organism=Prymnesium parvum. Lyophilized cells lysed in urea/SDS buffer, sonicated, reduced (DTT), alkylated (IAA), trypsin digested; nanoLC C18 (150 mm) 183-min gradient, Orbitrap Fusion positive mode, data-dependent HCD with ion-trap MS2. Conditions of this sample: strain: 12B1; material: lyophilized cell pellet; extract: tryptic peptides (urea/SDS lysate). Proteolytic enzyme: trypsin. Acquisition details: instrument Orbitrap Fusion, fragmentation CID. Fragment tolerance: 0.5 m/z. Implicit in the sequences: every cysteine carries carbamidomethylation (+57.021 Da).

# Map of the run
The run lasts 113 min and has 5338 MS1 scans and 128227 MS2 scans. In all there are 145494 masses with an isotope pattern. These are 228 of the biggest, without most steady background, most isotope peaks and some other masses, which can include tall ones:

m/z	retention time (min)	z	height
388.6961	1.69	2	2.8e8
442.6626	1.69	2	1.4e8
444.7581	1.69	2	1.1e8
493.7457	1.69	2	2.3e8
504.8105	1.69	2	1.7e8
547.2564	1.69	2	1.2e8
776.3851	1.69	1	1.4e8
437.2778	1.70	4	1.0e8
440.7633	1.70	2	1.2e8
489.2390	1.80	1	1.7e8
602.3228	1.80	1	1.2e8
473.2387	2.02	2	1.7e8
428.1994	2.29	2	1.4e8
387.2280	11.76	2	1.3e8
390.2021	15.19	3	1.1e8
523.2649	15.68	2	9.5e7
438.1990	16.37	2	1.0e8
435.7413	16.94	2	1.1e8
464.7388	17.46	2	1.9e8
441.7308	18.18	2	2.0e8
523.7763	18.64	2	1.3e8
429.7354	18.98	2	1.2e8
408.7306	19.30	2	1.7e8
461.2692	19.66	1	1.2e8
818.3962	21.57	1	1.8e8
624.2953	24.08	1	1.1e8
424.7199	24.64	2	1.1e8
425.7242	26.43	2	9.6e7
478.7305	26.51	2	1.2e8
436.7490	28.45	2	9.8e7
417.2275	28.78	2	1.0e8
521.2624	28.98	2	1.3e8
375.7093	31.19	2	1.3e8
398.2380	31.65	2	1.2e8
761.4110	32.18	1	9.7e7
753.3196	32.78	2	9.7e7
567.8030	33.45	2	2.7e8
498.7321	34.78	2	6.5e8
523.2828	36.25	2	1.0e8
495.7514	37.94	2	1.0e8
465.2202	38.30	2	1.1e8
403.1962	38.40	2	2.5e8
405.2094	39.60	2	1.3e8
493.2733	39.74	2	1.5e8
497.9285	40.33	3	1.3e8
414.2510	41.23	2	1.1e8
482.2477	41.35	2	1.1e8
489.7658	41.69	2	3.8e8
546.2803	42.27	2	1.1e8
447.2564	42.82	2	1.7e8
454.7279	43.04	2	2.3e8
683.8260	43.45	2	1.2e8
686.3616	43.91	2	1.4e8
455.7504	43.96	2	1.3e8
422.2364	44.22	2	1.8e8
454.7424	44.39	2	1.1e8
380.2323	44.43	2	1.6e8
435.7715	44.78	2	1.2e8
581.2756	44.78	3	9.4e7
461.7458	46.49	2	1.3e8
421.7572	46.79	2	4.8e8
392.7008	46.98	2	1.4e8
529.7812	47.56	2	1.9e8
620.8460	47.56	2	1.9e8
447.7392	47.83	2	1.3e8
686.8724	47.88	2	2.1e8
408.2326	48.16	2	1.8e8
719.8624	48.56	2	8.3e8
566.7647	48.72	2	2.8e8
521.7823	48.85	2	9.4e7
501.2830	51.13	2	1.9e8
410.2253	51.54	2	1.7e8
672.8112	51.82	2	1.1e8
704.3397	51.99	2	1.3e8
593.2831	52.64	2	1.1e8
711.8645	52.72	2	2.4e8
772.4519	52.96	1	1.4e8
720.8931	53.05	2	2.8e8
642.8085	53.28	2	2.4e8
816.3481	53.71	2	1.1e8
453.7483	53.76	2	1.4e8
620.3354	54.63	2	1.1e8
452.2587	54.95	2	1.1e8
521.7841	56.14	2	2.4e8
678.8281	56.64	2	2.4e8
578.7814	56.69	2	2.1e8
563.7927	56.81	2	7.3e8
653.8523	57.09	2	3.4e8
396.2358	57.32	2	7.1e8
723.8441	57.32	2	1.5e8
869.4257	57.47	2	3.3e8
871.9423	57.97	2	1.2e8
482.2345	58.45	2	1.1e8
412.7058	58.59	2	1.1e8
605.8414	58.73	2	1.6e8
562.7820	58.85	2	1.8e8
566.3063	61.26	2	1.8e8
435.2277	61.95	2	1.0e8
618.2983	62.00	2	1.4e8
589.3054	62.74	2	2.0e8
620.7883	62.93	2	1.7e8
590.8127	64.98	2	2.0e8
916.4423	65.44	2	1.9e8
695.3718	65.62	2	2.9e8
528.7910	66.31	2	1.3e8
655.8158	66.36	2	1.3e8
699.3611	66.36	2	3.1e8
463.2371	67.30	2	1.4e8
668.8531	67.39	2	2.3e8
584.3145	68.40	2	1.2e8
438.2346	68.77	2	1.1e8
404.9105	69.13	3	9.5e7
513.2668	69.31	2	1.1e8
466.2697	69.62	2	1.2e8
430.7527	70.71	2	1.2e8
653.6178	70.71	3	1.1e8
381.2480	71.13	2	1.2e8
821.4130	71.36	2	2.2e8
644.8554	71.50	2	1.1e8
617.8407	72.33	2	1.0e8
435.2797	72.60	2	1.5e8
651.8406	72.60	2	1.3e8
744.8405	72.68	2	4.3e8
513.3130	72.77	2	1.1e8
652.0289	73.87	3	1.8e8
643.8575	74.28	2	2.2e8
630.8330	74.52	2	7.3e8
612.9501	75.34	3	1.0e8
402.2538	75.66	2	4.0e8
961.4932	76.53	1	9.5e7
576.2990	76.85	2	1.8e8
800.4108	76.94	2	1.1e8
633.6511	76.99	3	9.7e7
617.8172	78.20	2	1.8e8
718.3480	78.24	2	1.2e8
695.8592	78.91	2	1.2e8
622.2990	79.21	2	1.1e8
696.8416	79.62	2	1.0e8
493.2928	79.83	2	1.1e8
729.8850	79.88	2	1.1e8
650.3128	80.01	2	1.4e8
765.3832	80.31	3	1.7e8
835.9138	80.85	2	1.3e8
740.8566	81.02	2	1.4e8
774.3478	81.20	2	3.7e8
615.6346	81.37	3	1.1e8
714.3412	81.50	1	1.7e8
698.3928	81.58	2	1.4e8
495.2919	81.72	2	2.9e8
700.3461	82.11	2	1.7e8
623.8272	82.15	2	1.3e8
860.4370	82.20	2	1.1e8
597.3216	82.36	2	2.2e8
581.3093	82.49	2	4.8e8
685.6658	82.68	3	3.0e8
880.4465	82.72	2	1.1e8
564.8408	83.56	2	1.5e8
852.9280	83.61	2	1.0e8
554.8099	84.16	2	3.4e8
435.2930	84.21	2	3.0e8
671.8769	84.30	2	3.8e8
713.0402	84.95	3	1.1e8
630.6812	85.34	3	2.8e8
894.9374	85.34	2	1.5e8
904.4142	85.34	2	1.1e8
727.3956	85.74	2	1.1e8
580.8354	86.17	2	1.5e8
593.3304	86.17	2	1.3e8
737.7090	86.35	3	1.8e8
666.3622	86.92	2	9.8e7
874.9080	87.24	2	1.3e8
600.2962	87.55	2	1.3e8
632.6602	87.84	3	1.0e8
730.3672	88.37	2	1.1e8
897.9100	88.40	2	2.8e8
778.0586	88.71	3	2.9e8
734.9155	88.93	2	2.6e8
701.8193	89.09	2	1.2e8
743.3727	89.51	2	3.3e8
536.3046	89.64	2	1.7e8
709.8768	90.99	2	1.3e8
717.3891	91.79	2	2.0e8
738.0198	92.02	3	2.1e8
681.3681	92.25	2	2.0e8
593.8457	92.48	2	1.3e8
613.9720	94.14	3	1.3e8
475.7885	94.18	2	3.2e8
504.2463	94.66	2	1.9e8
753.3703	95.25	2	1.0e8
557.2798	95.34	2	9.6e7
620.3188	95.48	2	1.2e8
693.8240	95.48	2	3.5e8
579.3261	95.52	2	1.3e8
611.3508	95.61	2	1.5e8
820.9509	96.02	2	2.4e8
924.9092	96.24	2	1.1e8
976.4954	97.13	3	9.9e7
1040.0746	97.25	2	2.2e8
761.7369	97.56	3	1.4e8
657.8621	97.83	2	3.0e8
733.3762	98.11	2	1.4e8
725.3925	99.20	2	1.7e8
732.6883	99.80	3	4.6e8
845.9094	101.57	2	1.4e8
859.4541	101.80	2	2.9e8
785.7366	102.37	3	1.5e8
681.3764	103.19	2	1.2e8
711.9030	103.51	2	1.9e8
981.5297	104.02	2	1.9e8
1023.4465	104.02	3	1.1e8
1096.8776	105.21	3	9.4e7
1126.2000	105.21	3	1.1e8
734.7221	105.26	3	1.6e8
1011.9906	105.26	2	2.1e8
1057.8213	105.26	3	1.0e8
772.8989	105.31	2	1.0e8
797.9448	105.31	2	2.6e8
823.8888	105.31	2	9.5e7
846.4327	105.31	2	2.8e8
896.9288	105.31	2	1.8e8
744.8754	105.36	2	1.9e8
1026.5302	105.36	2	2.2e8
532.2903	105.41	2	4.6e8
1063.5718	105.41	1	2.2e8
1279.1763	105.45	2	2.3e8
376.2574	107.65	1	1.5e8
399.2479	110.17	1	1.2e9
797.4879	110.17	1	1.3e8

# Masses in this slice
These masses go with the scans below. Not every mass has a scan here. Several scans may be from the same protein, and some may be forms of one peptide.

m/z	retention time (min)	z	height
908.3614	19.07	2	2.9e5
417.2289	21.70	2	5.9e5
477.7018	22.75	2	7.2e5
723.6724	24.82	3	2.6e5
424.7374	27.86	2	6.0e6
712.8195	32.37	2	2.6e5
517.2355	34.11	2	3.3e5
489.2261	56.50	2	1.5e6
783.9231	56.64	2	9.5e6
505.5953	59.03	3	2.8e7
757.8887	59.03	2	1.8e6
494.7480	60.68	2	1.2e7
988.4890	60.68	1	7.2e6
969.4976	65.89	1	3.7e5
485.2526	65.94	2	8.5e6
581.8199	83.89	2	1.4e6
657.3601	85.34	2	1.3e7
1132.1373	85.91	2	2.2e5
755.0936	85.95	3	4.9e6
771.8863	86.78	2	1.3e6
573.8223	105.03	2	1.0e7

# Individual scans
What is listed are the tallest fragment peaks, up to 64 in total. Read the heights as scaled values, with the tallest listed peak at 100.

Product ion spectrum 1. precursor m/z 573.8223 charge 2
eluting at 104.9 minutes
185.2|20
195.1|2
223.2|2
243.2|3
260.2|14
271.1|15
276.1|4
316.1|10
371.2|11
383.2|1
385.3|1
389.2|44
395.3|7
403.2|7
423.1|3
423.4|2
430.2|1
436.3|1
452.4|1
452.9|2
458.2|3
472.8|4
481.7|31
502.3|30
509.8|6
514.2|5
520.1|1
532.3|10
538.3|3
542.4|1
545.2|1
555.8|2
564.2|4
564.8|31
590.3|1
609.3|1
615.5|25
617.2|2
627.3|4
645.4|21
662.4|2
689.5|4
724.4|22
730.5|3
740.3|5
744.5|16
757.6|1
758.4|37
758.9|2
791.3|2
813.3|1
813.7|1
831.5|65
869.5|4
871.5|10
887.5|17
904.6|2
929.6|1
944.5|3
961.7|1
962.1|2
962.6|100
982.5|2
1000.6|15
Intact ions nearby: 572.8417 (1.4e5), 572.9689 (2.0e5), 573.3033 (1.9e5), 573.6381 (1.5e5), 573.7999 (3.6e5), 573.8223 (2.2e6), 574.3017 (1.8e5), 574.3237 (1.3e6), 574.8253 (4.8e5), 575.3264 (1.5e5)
Peak assignments: y2 +LK 260.2, y3 +E 389.2, y4 +L 502.3, y5 +L 615.5, y6 +E 744.5, y7 +S 831.5, y8 +M 962.6, y8^2 481.7, y9^2 +L 538.3, b2 +AL 185.2, b3 +M 316.1, b4 +S 403.2, b5 +E 532.3, b6 +L 645.4, b7 +L 758.4, b8 +E 887.5, b9 +L 1000.6, y2-17 243.2, y3-18 371.2, y8-18 944.5, y8-18^2 472.8, b5-18 514.2, b6-18 627.3, b7-18 740.3, b8-18 869.5, a7 730.5, p-18^2 564.8
Peptide: ALMSELLELK
Confidence: 0.99
Not ruled out: none
From: HMG box domain-containing protein (AB1Y20_008052, A0AB34ITA5)

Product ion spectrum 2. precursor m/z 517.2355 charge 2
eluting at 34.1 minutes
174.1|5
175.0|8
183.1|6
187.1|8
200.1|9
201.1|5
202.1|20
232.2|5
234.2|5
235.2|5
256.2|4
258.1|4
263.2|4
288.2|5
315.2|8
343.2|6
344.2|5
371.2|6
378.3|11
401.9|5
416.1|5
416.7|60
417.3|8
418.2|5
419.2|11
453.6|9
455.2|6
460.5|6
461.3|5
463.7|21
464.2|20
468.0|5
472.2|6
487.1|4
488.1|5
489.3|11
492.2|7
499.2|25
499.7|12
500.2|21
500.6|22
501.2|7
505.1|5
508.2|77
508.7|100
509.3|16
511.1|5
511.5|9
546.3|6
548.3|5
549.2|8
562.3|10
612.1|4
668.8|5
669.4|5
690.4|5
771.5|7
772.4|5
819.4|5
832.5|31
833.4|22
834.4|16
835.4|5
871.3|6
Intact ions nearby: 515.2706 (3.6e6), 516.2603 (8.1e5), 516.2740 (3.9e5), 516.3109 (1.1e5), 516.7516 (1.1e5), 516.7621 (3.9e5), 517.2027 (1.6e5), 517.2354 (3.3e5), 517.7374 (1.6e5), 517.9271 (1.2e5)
Peak assignments: no ion series assigned
Peptide: unassigned

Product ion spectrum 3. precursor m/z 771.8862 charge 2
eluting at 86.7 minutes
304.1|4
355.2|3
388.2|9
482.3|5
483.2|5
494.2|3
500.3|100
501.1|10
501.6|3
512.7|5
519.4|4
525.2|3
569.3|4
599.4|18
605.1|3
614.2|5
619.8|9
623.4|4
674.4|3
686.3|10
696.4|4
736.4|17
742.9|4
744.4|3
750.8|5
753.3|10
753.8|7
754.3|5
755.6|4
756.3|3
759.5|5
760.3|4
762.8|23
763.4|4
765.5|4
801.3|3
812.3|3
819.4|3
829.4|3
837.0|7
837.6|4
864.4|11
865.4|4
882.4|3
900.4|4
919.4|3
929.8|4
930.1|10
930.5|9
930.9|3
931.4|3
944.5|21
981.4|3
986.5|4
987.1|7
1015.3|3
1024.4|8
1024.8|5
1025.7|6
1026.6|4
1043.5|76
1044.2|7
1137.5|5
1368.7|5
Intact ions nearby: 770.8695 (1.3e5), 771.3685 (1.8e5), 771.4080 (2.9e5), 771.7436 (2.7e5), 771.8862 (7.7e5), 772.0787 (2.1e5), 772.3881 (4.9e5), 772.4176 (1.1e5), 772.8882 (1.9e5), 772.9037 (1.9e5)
Peak assignments: y2 +ER 304.1, y4 +PV 500.3, y5 +V 599.4, y6 +H 736.4, y7 +Q 864.4, y8 +C 1024.4, y9 +L 1137.5, y9^2 569.3, y10^2 +T 619.8, b4 519.4, b7 +CQH 944.5, b8 +V 1043.5, b11 +PVE 1368.7, y4-18 482.3, b3-18 388.2, p-18^2 762.8, y7 M+1 865.4
Peptide: [+27.9949]-LYTLCQHVPVER
Confidence: 0.85
Not ruled out: none
From: 60S ribosomal protein L31 (AB1Y20_016832, A0AB34I946)

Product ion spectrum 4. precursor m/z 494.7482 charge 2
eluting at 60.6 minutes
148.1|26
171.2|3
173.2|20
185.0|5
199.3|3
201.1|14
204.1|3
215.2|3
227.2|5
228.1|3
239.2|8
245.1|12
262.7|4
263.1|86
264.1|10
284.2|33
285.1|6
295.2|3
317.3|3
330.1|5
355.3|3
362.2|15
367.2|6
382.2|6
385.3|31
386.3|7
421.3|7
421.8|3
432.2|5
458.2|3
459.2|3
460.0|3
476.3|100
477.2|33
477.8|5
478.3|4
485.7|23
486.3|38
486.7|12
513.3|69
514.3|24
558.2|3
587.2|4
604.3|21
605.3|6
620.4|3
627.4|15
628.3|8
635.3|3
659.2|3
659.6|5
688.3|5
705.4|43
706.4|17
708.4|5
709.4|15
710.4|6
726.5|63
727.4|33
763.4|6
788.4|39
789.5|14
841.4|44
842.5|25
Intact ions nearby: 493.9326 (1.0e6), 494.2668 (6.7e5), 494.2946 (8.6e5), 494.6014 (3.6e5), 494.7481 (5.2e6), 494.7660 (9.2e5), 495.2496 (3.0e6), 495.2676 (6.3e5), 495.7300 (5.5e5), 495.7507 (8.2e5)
Peak assignments: y1 +E 148.1, y2 +D 263.1, y3 +V 362.2, y4 +N 476.3, y5 +Q 604.3, y6 +T 705.4, b2 +GL 171.2, b3 +I 284.2, b4 +T 385.3, b5 +Q 513.3, b6 +N 627.4, b7 +V 726.5, b8 +D 841.4, y2-18 245.1, y4-18 458.2, b4-18 367.2, b7-18 708.4, b7-17 709.4, p-18^2 485.7, b4 M+1 386.3, y4 M+1 477.2, b5 M+1 514.3, y5 M+1 605.3, b6 M+1 628.3, y6 M+1 706.4, b7-17 M+1 710.4, b7 M+1 727.4, b8 M+1 842.5
Peptide: GLITQNVDE
Confidence: 0.99
Not ruled out: none
From: 60S ribosomal protein L31 (AB1Y20_016832, A0AB34I946)

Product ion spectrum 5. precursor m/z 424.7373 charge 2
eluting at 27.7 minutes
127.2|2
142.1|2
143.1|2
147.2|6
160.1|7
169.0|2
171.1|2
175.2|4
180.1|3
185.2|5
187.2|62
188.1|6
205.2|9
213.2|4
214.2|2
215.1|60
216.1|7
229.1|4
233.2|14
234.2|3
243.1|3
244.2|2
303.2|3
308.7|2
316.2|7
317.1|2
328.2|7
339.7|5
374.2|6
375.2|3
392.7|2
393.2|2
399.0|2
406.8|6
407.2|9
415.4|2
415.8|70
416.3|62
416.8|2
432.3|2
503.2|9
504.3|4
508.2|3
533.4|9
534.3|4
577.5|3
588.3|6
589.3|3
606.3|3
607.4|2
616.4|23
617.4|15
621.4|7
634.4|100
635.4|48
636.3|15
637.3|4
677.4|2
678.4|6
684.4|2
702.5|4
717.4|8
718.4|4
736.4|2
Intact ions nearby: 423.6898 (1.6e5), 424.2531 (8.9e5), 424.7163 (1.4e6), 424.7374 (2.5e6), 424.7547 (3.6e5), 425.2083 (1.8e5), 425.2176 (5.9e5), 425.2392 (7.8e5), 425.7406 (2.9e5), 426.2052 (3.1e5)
Peak assignments: y1 +K 147.2, y4 +TAI 432.3, y5 +T 533.4, y6 +T 634.4, b2 +DV 215.1, b3 +T 316.2, b7 702.5, y6-18 616.4, b7-18 684.4, a2 187.2, p-18^2 415.8, y5 M+1 534.3, y6 M+1 635.4
Peptide: DVTTTAIK
Confidence: 0.55
Not ruled out: none
From: HMG box domain-containing protein (AB1Y20_008052, A0AB34ITA5), if the peptide is right

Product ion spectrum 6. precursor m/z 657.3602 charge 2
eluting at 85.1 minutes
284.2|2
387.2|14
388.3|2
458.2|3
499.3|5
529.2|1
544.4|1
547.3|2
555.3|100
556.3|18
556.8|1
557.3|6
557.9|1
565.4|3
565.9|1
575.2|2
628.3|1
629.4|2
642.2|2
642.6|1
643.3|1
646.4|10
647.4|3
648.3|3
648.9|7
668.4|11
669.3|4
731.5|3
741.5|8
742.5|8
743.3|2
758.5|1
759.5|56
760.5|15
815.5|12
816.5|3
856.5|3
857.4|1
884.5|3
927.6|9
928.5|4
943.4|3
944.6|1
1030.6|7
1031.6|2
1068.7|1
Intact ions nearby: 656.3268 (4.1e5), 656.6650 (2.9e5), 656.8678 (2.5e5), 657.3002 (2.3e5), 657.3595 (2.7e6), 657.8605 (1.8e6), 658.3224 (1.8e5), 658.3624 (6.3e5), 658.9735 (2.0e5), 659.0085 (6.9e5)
Peak assignments: y3 +PDR 387.2, y4 +A 458.2, y5 +P 555.3, y6 +I 668.4, y7 +F 815.5, y8 +Q 943.4, y9 +S 1030.6, y10^2 +V 565.4, b3 +ALV 284.2, b5 +SQ 499.3, b6 +F 646.4, b7 +I 759.5, b8 +P 856.5, b9 +A 927.6, b6-18 628.3, b7-18 741.5, b7-17 742.5, a7 731.5, p-18^2 648.3, y3 M+1 388.3, y5 M+1 556.3, b6 M+1 647.4, y6 M+1 669.3, b7-17 M+1 743.3, b7 M+1 760.5, y7 M+1 816.5, b8 M+1 857.4, b9 M+1 928.5, y8 M+1 944.6, y9 M+1 1031.6
Peptide: ALVSQFIPAPDR
Confidence: 0.99
Not ruled out: none
From: 20 kDa chaperonin, chloroplastic (AB1Y20_011501, A0AB34IG45)

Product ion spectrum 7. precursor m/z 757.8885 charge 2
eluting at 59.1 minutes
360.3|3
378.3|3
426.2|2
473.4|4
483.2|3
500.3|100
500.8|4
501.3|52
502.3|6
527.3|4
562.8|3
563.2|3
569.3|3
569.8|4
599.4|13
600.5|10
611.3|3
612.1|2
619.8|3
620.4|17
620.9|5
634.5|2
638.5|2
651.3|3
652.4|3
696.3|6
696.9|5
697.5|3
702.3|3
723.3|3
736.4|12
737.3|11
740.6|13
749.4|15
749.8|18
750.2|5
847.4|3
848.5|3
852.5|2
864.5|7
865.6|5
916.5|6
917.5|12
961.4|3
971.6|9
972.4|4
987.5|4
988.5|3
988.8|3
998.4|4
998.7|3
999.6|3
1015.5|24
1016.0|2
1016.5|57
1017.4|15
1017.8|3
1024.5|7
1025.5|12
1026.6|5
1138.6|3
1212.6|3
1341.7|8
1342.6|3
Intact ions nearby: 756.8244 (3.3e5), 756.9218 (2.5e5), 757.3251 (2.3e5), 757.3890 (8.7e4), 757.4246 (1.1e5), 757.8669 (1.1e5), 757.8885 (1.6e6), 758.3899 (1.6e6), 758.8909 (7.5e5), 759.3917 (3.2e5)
Relative to scan 3, this peptide measures about 28.00 Da lighter. Recurring here: scan 3's y4, y5, y6, y7 and y8. Shifted by that mass: scan 3's b7 to 916.5, b8 to 1015.5.
Peak assignments: y4 500.3, y5 +V 599.4, y6 +H 736.4, y7 +Q 864.5, y8 +C 1024.5, b3 +LYT 378.3, b5 +LC 651.3, b7 +QH 916.5, b8 +V 1015.5, y4-17 483.2, y7-17 847.4, b4-18 473.4, a8 987.5, p-17^2 749.8
Peptide: LYTLCQHVPVER
Confidence: 0.99
Not ruled out: none
From: 60S ribosomal protein L31 (AB1Y20_016832, A0AB34I946)

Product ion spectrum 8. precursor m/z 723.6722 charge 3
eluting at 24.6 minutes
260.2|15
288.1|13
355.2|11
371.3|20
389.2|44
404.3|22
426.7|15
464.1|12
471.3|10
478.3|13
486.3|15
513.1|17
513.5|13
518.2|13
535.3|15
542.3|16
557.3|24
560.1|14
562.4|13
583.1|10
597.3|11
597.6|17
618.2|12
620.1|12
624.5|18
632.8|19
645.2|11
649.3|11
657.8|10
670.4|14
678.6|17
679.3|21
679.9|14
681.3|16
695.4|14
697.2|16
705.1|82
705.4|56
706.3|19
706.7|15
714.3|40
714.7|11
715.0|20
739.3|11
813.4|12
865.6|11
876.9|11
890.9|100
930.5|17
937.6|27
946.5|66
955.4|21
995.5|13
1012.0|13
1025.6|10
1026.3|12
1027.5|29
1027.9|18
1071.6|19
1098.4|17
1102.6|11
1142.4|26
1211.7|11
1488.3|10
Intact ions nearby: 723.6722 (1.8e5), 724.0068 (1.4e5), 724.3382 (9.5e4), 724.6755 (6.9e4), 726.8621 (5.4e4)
Peak assignments: y4 404.3, y9 930.5, y10 +P 1027.5, y11 +A 1098.4, y14^2 +QAE 714.3, y17^2 +PEQ 890.9, y18^2 +E 955.4, b2 +MK 260.2, b3 +E 389.2, b4 +P 486.3, b9 1071.6, b10 +A 1142.4, b19^2 1012.0, b3-18 371.3, b5-18 597.3, b13-18^2 695.4
Peptide: MKEPEQQAEAPPAKDDAADK
Confidence: 0.99
Not ruled out: none
From: Sec-independent protein translocase protein TatA (AB1Y20_010204, A0AB34K7A9)

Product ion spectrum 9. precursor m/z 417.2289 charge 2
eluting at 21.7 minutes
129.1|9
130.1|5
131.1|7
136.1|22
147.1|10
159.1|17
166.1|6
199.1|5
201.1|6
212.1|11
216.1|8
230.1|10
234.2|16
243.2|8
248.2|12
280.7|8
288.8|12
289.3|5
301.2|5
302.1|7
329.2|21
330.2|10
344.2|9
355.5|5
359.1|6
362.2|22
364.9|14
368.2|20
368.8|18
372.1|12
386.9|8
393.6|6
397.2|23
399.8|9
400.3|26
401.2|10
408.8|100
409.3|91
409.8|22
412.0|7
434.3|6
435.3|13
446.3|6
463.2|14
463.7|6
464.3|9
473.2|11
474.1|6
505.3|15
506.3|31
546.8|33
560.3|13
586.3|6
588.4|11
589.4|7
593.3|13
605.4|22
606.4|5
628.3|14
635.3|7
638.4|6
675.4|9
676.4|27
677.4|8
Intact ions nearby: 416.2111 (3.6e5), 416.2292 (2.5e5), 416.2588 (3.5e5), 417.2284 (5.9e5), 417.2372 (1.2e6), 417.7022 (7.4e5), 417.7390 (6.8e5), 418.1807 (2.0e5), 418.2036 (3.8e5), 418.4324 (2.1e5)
Peak assignments: y1 +K 147.1, y3 +PK 372.1, y4 +T 473.2, y6 +AM 675.4, b2 +AS 159.1, b3 +A 230.1, y1-18 129.1, y5-18 586.3, b3-18 212.1, a2 131.1
Peptide: ASAMTPKK
Confidence: 0.55
Not ruled out: none
From: Ion transport domain-containing protein (AB1Y20_021124, A0AB34JKN6), if the peptide is right

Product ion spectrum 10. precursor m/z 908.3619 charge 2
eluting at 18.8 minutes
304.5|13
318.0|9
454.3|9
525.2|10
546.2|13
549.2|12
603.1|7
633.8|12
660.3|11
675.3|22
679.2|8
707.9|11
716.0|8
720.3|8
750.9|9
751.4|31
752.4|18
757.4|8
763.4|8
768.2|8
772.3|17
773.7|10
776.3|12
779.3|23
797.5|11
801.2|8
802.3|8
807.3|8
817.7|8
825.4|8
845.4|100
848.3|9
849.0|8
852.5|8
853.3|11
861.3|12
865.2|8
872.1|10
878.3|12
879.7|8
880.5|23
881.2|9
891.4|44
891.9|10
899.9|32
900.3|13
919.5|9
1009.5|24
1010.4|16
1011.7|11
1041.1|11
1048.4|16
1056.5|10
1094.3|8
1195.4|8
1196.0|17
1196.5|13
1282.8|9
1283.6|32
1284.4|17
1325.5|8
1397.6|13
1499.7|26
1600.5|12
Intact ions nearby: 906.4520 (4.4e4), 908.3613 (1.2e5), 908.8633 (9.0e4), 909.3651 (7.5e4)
Peak assignments: y7 751.4, y8 +E 880.5, y9 +E 1009.5, y11 +GE 1195.4, y13 +DS 1397.6, y16^2 +ETT 865.2, b8 807.3, b7-18 660.3, a8 779.3, y7 M+1 752.4, y9 M+1 1010.4
Peptide: SETTDSGEEESTDTEAK
Confidence: 0.99
Not ruled out: none
From: Uncharacterized protein (AB1Y20_007912, A0AB34IWB0)

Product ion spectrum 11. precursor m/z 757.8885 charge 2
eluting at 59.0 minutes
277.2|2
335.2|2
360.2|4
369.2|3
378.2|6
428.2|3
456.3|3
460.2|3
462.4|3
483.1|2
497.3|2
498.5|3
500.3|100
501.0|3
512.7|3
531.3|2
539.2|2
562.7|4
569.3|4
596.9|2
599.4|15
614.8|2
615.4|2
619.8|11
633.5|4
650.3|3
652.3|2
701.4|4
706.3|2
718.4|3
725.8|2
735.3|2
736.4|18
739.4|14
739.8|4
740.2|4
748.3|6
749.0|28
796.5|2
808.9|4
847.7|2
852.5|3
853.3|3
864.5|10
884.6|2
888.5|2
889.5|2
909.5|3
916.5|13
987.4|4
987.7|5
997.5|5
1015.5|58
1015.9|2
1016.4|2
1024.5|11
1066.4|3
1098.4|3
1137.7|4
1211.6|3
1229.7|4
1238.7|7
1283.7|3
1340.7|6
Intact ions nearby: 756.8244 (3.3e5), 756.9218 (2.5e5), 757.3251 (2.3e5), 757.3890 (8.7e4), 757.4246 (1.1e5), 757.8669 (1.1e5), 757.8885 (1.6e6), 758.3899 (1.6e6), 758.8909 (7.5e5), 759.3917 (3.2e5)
Same precursor as scan 7 and at about the same time. The peaks in common include that scan's b3, b7, b8, y4, y5, y6, y7 and y8.
Peak assignments: y4 500.3, y5 +V 599.4, y6 +H 736.4, y7 +Q 864.5, y8 +C 1024.5, y8^2 512.7, y9 +L 1137.7, y10 +T 1238.7, y10^2 619.8, y11^2 +Y 701.4, b2 +LY 277.2, b3 +T 378.2, b7 916.5, b8 +V 1015.5, b10 +PV 1211.6, b11 +E 1340.7, y6-18 718.4, b3-18 360.2, b8-18 997.5, a7 888.5, p-18^2 749.0
Peptide: LYTLCQHVPVER
Confidence: 0.99
Not ruled out: none
From: 60S ribosomal protein L31 (AB1Y20_016832, A0AB34I946)

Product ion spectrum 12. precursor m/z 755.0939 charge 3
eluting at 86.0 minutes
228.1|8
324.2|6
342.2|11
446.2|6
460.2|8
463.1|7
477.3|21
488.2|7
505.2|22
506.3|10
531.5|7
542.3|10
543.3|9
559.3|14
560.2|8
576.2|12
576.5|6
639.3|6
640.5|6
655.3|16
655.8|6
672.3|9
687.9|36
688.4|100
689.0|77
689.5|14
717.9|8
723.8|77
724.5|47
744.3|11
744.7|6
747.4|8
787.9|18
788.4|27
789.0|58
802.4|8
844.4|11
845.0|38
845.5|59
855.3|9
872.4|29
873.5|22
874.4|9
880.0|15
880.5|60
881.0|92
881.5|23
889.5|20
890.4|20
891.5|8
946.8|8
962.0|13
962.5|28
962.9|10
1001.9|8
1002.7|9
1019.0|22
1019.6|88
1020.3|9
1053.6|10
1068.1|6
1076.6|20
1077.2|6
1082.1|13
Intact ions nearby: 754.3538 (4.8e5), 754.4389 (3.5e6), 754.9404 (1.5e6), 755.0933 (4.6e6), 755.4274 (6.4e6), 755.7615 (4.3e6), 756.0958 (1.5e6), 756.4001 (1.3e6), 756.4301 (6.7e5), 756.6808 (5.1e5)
Peak assignments: y11^2 639.3, y12^2 +P 688.4, y13^2 +A 723.8, y14^2 +E 788.4, y15^2 +L 845.0, y16^2 +A 880.0, y17^2 +Y 962.0, y18^2 +N 1019.0, b2 +LN 228.1, b3 +N 342.2, b4 +Y 505.2, b5 +A 576.2, b10^2 542.3, b12^2 +KP 655.3, b18^2 1002.7, b3-18 324.2, b4-17 488.2, b5-17 559.3, b6-17 672.3, b8-17 872.4, b8 or b16^2 889.5, b4 M+1 506.3
Peptide: LNNYALEAPPKPLNNQLLIK
Confidence: 0.99
Not ruled out: none
From: 20 kDa chaperonin, chloroplastic (AB1Y20_011501, A0AB34IG45)

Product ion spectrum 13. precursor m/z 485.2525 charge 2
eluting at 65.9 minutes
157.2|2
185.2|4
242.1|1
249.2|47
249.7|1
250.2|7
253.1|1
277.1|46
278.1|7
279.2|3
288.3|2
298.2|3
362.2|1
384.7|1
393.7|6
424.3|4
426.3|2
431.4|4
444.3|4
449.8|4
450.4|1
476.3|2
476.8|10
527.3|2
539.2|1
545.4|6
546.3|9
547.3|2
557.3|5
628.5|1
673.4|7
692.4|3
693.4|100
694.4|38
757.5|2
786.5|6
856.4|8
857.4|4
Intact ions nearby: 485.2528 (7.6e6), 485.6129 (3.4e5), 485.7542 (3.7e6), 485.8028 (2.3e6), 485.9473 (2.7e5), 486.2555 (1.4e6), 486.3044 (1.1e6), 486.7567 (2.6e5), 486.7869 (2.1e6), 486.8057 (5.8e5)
Peak assignments: y4 431.4, y5 +D 546.3, y6 +F 693.4, y7 +Y 856.4, b2 +IY 277.1, b3 +F 424.3, b6-18 692.4, a2 249.2, p-18^2 476.3, y5 M+1 547.3, y6 M+1 694.4, y7 M+1 857.4
Peptide: IYFDGNLK
Confidence: 0.98
Not ruled out: none
From: HMG box domain-containing protein (AB1Y20_008052, A0AB34ITA5)

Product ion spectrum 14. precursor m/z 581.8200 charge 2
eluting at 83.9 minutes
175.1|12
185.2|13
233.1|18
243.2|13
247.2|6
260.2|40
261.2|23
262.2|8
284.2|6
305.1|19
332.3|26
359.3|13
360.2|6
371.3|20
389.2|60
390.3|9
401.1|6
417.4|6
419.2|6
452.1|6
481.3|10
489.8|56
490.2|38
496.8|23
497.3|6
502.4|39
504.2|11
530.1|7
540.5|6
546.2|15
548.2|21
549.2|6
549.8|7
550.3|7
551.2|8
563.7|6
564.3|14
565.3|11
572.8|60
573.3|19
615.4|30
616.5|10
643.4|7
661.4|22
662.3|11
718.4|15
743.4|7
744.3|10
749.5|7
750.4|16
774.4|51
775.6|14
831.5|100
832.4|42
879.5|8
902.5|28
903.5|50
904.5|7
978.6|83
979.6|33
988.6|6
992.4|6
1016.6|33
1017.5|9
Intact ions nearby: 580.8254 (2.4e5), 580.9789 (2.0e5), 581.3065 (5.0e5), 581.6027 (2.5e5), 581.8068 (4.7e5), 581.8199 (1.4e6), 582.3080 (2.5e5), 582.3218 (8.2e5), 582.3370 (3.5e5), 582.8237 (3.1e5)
Relative to scan 1, the neutral mass is about 16.00 Da heavier. The peaks in common include scan 1's b2, y2, y3, y4, y5, y6 and y7. Moved by the same mass: scan 1's b3 to 332.3, b4 to 419.2, b5 to 548.2, b6 to 661.4, b7 to 774.4.
Peak assignments: y2 +LK 260.2, y3 +E 389.2, y4 +L 502.4, y5 +L 615.4, y6 +E 744.3, y7 +S 831.5, y8 +M[+15.9949] 978.6, y8^2 489.8, y9^2 +L 546.2, b2 +AL 185.2, b3 +M[+15.9949] 332.3, b4 +S 419.2, b5 +E 548.2, b6 +L 661.4, b7 +L 774.4, b8 +E 903.5, b9 +L 1016.6, y2-17 243.2, y3-18 371.3, b4-18 401.1, b5-18 530.1, b6-18 643.4, a9 988.6, p-18^2 572.8, y3 M+1 390.3, b5 M+1 549.2, y5 M+1 616.5, b6 M+1 662.3, b7 M+1 775.6, y7 M+1 832.4, b8 M+1 904.5, y8 M+1 979.6, b9 M+1 1017.5
Peptide: ALM[+15.9949]SELLELK
Confidence: 0.99
Not ruled out: none
From: HMG box domain-containing protein (AB1Y20_008052, A0AB34ITA5)

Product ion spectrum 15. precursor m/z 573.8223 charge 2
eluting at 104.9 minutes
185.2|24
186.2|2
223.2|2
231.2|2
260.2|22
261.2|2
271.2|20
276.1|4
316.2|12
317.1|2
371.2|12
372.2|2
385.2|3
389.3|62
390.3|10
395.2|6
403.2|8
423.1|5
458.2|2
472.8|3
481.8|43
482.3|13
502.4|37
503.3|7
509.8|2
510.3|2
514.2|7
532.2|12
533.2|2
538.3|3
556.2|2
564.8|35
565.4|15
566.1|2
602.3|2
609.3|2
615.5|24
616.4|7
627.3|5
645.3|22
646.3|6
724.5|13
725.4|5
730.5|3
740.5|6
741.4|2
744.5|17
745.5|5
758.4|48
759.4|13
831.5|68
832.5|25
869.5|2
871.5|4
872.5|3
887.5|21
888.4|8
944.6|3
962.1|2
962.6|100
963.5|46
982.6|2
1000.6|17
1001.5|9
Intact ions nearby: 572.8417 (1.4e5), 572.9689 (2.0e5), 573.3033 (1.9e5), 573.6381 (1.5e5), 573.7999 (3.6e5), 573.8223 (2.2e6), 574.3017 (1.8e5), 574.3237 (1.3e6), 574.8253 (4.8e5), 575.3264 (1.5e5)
The same precursor as scan 1 and at about the same time. The peaks in common include scan 1's y3, y4, y5, y6, y7, y8, y8^2 and y9^2.
Peak assignments: y2 +LK 260.2, y3 +E 389.3, y4 +L 502.4, y5 +L 615.5, y6 +E 744.5, y7 +S 831.5, y8 +M 962.6, y8^2 481.8, y9^2 +L 538.3, b2 +AL 185.2, b3 +M 316.2, b4 +S 403.2, b5 +E 532.2, b6 +L 645.3, b7 +L 758.4, b8 +E 887.5, b9 +L 1000.6, y3-18 371.2, y8-18 944.6, b4-18 385.2, b5-18 514.2, b6-18 627.3, b7-18 740.5, b8-18 869.5, b9-18 982.6, a7 730.5, p-18^2 564.8, y3 M+1 390.3, y4 M+1 503.3, b5 M+1 533.2, y5 M+1 616.4, b6 M+1 646.3, b7-18 M+1 741.4, y6 M+1 745.5, b7 M+1 759.4, y7 M+1 832.5, b8 M+1 888.4, y8 M+1 963.5, b9 M+1 1001.5
Peptide: ALMSELLELK
Confidence: 0.99
Not ruled out: none
From: HMG box domain-containing protein (AB1Y20_008052, A0AB34ITA5)

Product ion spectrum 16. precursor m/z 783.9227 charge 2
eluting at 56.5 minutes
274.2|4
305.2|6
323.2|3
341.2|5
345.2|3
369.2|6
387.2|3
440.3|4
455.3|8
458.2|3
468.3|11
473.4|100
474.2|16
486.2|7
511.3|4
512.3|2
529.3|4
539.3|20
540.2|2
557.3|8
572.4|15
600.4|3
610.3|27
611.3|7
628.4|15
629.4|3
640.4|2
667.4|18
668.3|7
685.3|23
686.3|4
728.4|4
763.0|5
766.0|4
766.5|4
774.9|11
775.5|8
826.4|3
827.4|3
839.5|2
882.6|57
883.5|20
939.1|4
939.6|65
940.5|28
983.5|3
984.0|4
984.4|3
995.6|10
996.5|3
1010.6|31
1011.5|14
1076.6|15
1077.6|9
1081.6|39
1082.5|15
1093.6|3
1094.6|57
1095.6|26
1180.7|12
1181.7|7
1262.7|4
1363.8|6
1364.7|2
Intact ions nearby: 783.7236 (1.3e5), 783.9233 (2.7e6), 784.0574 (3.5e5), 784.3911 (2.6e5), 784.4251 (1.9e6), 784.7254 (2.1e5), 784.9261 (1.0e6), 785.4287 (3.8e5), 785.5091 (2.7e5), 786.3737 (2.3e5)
Peak assignments: y3 +TGK 305.2, y5 +PA 473.4, y6 +V 572.4, y8 +GV 728.4, y10 +PG 882.6, y11 +G 939.6, y12 +A 1010.6, y13 +A 1081.6, y14 +V 1180.7, y15^2 +V 640.4, b4 387.2, b5 +V 486.2, b6 +A 557.3, b7 +A 628.4, b8 +G 685.3, b10 +PG 839.5, b12 +GV 995.6, b13 +V 1094.6, b15 +PA 1262.7, y5-18 455.3, b4-18 369.2, b5-18 468.3, b6-18 539.3, b7-18 610.3, b8-18 667.4, b13-18 1076.6, a5 458.2, a6 529.3, a7 600.4, p-18^2 774.9, y5 M+1 474.2, b6-18 M+1 540.2, b7 M+1 629.4, b8 M+1 686.3, y10 M+1 883.5, y11 M+1 940.5, b12 M+1 996.5, y12 M+1 1011.5, b13-18 M+1 1077.6, y13 M+1 1082.5, b13 M+1 1095.6, y14 M+1 1181.7
Peptide: EGTVVAAGPGGVVPATGK
Confidence: 0.99
Not ruled out: none
From: 20 kDa chaperonin, chloroplastic (AB1Y20_011501, A0AB34IG45)

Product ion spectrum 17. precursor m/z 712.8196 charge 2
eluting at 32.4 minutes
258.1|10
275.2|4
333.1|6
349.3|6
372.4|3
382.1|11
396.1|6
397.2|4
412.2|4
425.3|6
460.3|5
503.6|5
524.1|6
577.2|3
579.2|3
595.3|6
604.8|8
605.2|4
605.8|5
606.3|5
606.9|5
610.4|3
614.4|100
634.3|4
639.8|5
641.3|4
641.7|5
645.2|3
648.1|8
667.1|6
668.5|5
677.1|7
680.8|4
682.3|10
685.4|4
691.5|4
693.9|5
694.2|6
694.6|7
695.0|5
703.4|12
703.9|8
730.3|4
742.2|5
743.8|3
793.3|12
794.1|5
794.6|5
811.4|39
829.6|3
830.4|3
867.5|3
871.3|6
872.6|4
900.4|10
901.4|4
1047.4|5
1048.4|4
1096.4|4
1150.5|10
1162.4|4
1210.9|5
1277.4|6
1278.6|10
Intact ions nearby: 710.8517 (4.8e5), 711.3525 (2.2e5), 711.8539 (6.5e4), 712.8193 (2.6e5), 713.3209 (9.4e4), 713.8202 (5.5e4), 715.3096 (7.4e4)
Peak assignments: y2 +QK 275.2, y5 +PLE 614.4, y10^2 604.8, b7 811.4, b10 +PLE 1150.5, b11 +Q 1278.6, y2-17 258.1, b6-18 694.2, b7-18 793.3, p-18^2 703.9, b7-18 M+1 794.1
Peptide: SESM[+15.9949]M[+15.9949]NVPLEQK
Confidence: 0.65
Not ruled out: none
From: HMG box domain-containing protein (AB1Y20_008052, A0AB34ITA5), if the peptide is right

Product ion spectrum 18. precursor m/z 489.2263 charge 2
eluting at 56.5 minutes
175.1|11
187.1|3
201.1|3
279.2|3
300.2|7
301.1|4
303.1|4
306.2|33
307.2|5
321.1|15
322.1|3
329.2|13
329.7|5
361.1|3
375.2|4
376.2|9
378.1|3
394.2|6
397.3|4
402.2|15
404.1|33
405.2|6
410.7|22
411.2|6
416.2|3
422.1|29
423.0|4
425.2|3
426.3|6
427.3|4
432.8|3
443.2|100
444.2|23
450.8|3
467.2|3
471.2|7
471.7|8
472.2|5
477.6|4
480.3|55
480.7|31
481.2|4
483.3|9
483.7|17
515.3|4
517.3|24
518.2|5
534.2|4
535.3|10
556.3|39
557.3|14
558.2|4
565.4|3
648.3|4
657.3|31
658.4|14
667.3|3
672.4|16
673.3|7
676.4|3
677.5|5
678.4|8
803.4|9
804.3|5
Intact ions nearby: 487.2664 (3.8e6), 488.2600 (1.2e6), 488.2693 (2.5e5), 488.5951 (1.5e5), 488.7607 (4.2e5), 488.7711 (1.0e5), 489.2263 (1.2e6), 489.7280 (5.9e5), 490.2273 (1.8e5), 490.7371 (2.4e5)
Peak assignments: y1 +R 175.1, y2 +M 306.2, y3 +H 443.2, y4 +I 556.3, y5 +T 657.3, y5^2 329.2, y6^2 +Y 410.7, b2 +[+27.9949]-EY 321.1, b3 +T 422.1, b4 +I 535.3, b5 +H 672.4, b6 +M 803.4, y3-18 425.2, y3-17 426.3, b2-18 303.1, b3-18 404.1, b4-18 517.3, a3 394.2, p-18^2 480.3, b3-18 M+1 405.2, b3 M+1 423.0, y3 M+1 444.2, b4-18 M+1 518.2, y4 M+1 557.3, y5 M+1 658.4, b5 M+1 673.3, b6 M+1 804.3
Peptide: [+27.9949]-EYTIHMR
Confidence: 0.90
Not ruled out: none
From: 60S ribosomal protein L31 (AB1Y20_016832, A0AB34I946)

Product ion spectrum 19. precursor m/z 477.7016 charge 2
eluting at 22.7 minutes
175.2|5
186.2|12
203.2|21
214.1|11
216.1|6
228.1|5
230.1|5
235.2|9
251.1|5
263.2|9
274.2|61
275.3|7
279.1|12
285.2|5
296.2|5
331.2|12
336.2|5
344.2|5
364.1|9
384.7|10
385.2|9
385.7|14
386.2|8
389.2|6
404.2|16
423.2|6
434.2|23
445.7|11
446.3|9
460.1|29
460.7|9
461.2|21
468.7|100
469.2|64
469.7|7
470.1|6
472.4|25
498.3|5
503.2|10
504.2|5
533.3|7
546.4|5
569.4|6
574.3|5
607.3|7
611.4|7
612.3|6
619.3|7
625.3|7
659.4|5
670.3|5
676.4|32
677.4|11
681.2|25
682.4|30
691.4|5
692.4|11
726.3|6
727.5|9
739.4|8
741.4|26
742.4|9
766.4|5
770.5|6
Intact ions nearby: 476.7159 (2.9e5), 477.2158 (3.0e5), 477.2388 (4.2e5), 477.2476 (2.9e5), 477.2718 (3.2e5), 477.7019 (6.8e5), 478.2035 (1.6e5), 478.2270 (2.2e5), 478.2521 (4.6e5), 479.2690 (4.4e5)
Peak assignments: y1 +R 175.2, y2 +V 274.2, y3 +D 389.2, y5 +TE 619.3, y6 +G 676.4, y7^2 +M 404.2, b2 +M[+15.9949]M 279.1, b3 +G 336.2, b6 +TED 681.2, y6-17 659.4, a2 251.1, p-18^2 468.7, y6 M+1 677.4
Peptide: M[+15.9949]MGTEDVR
Confidence: 0.90
Not ruled out: MM[+15.9949]GTEDVR 0.05
These differ only in where the modification sits.
From: 60S ribosomal protein L31 (AB1Y20_016832, A0AB34I946)

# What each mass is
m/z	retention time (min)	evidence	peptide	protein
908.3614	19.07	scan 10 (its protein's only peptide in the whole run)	SETTDSGEEESTDTEAK	Uncharacterized protein (A0AB34IWB0) (rests on one peptide)
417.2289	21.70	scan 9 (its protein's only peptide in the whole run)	ASAMTPKK (uncertain)	Ion transport domain-containing protein (A0AB34JKN6), if the peptide is right (rests on one peptide)
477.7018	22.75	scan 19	M[+15.9949]MGTEDVR (site uncertain)	60S ribosomal protein L31 (A0AB34I946)
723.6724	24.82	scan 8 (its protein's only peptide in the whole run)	MKEPEQQAEAPPAKDDAADK	Sec-independent protein translocase protein TatA (A0AB34K7A9) (rests on one peptide)
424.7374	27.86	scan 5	DVTTTAIK (uncertain)	HMG box domain-containing protein (A0AB34ITA5), if the peptide is right
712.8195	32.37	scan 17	SESM[+15.9949]M[+15.9949]NVPLEQK (uncertain)	HMG box domain-containing protein (A0AB34ITA5), if the peptide is right
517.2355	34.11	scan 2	unknown	-
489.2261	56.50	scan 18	[+27.9949]-EYTIHMR	60S ribosomal protein L31 (A0AB34I946)
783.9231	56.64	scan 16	EGTVVAAGPGGVVPATGK	20 kDa chaperonin, chloroplastic (A0AB34IG45)
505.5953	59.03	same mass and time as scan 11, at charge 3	LYTLCQHVPVER	60S ribosomal protein L31 (A0AB34I946)
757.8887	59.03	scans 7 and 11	LYTLCQHVPVER	60S ribosomal protein L31 (A0AB34I946)
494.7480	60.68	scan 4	GLITQNVDE	60S ribosomal protein L31 (A0AB34I946)
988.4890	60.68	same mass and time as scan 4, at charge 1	GLITQNVDE	60S ribosomal protein L31 (A0AB34I946)
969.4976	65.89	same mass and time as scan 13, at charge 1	IYFDGNLK	HMG box domain-containing protein (A0AB34ITA5)
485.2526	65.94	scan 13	IYFDGNLK	HMG box domain-containing protein (A0AB34ITA5)
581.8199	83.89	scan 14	ALM[+15.9949]SELLELK	HMG box domain-containing protein (A0AB34ITA5)
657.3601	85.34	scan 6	ALVSQFIPAPDR	20 kDa chaperonin, chloroplastic (A0AB34IG45)
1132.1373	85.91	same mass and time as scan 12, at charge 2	LNNYALEAPPKPLNNQLLIK	20 kDa chaperonin, chloroplastic (A0AB34IG45)
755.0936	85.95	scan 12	LNNYALEAPPKPLNNQLLIK	20 kDa chaperonin, chloroplastic (A0AB34IG45)
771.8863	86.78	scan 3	[+27.9949]-LYTLCQHVPVER	60S ribosomal protein L31 (A0AB34I946)
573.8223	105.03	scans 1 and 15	ALMSELLELK	HMG box domain-containing protein (A0AB34ITA5)

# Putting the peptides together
- Scans 1, 13, 14 and 15: 2 peptides of HMG box domain-containing protein (AB1Y20_008052, A0AB34ITA5). These scans cover residues 114-123 and 157-164 of its 173 residues. Scans 5 and 17 may belong here too.
- Scans 3, 4, 7, 11, 18 and 19: 4 peptides of 60S ribosomal protein L31 (AB1Y20_016832, A0AB34I946). These scans cover residues 20-26, 52-59, 98-109 and 114-122 of its 122 residues.
- Scans 6, 12 and 16: 3 peptides of 20 kDa chaperonin, chloroplastic (AB1Y20_011501, A0AB34IG45). These scans cover residues 53-72, 96-113 and 159-170 of its 256 residues.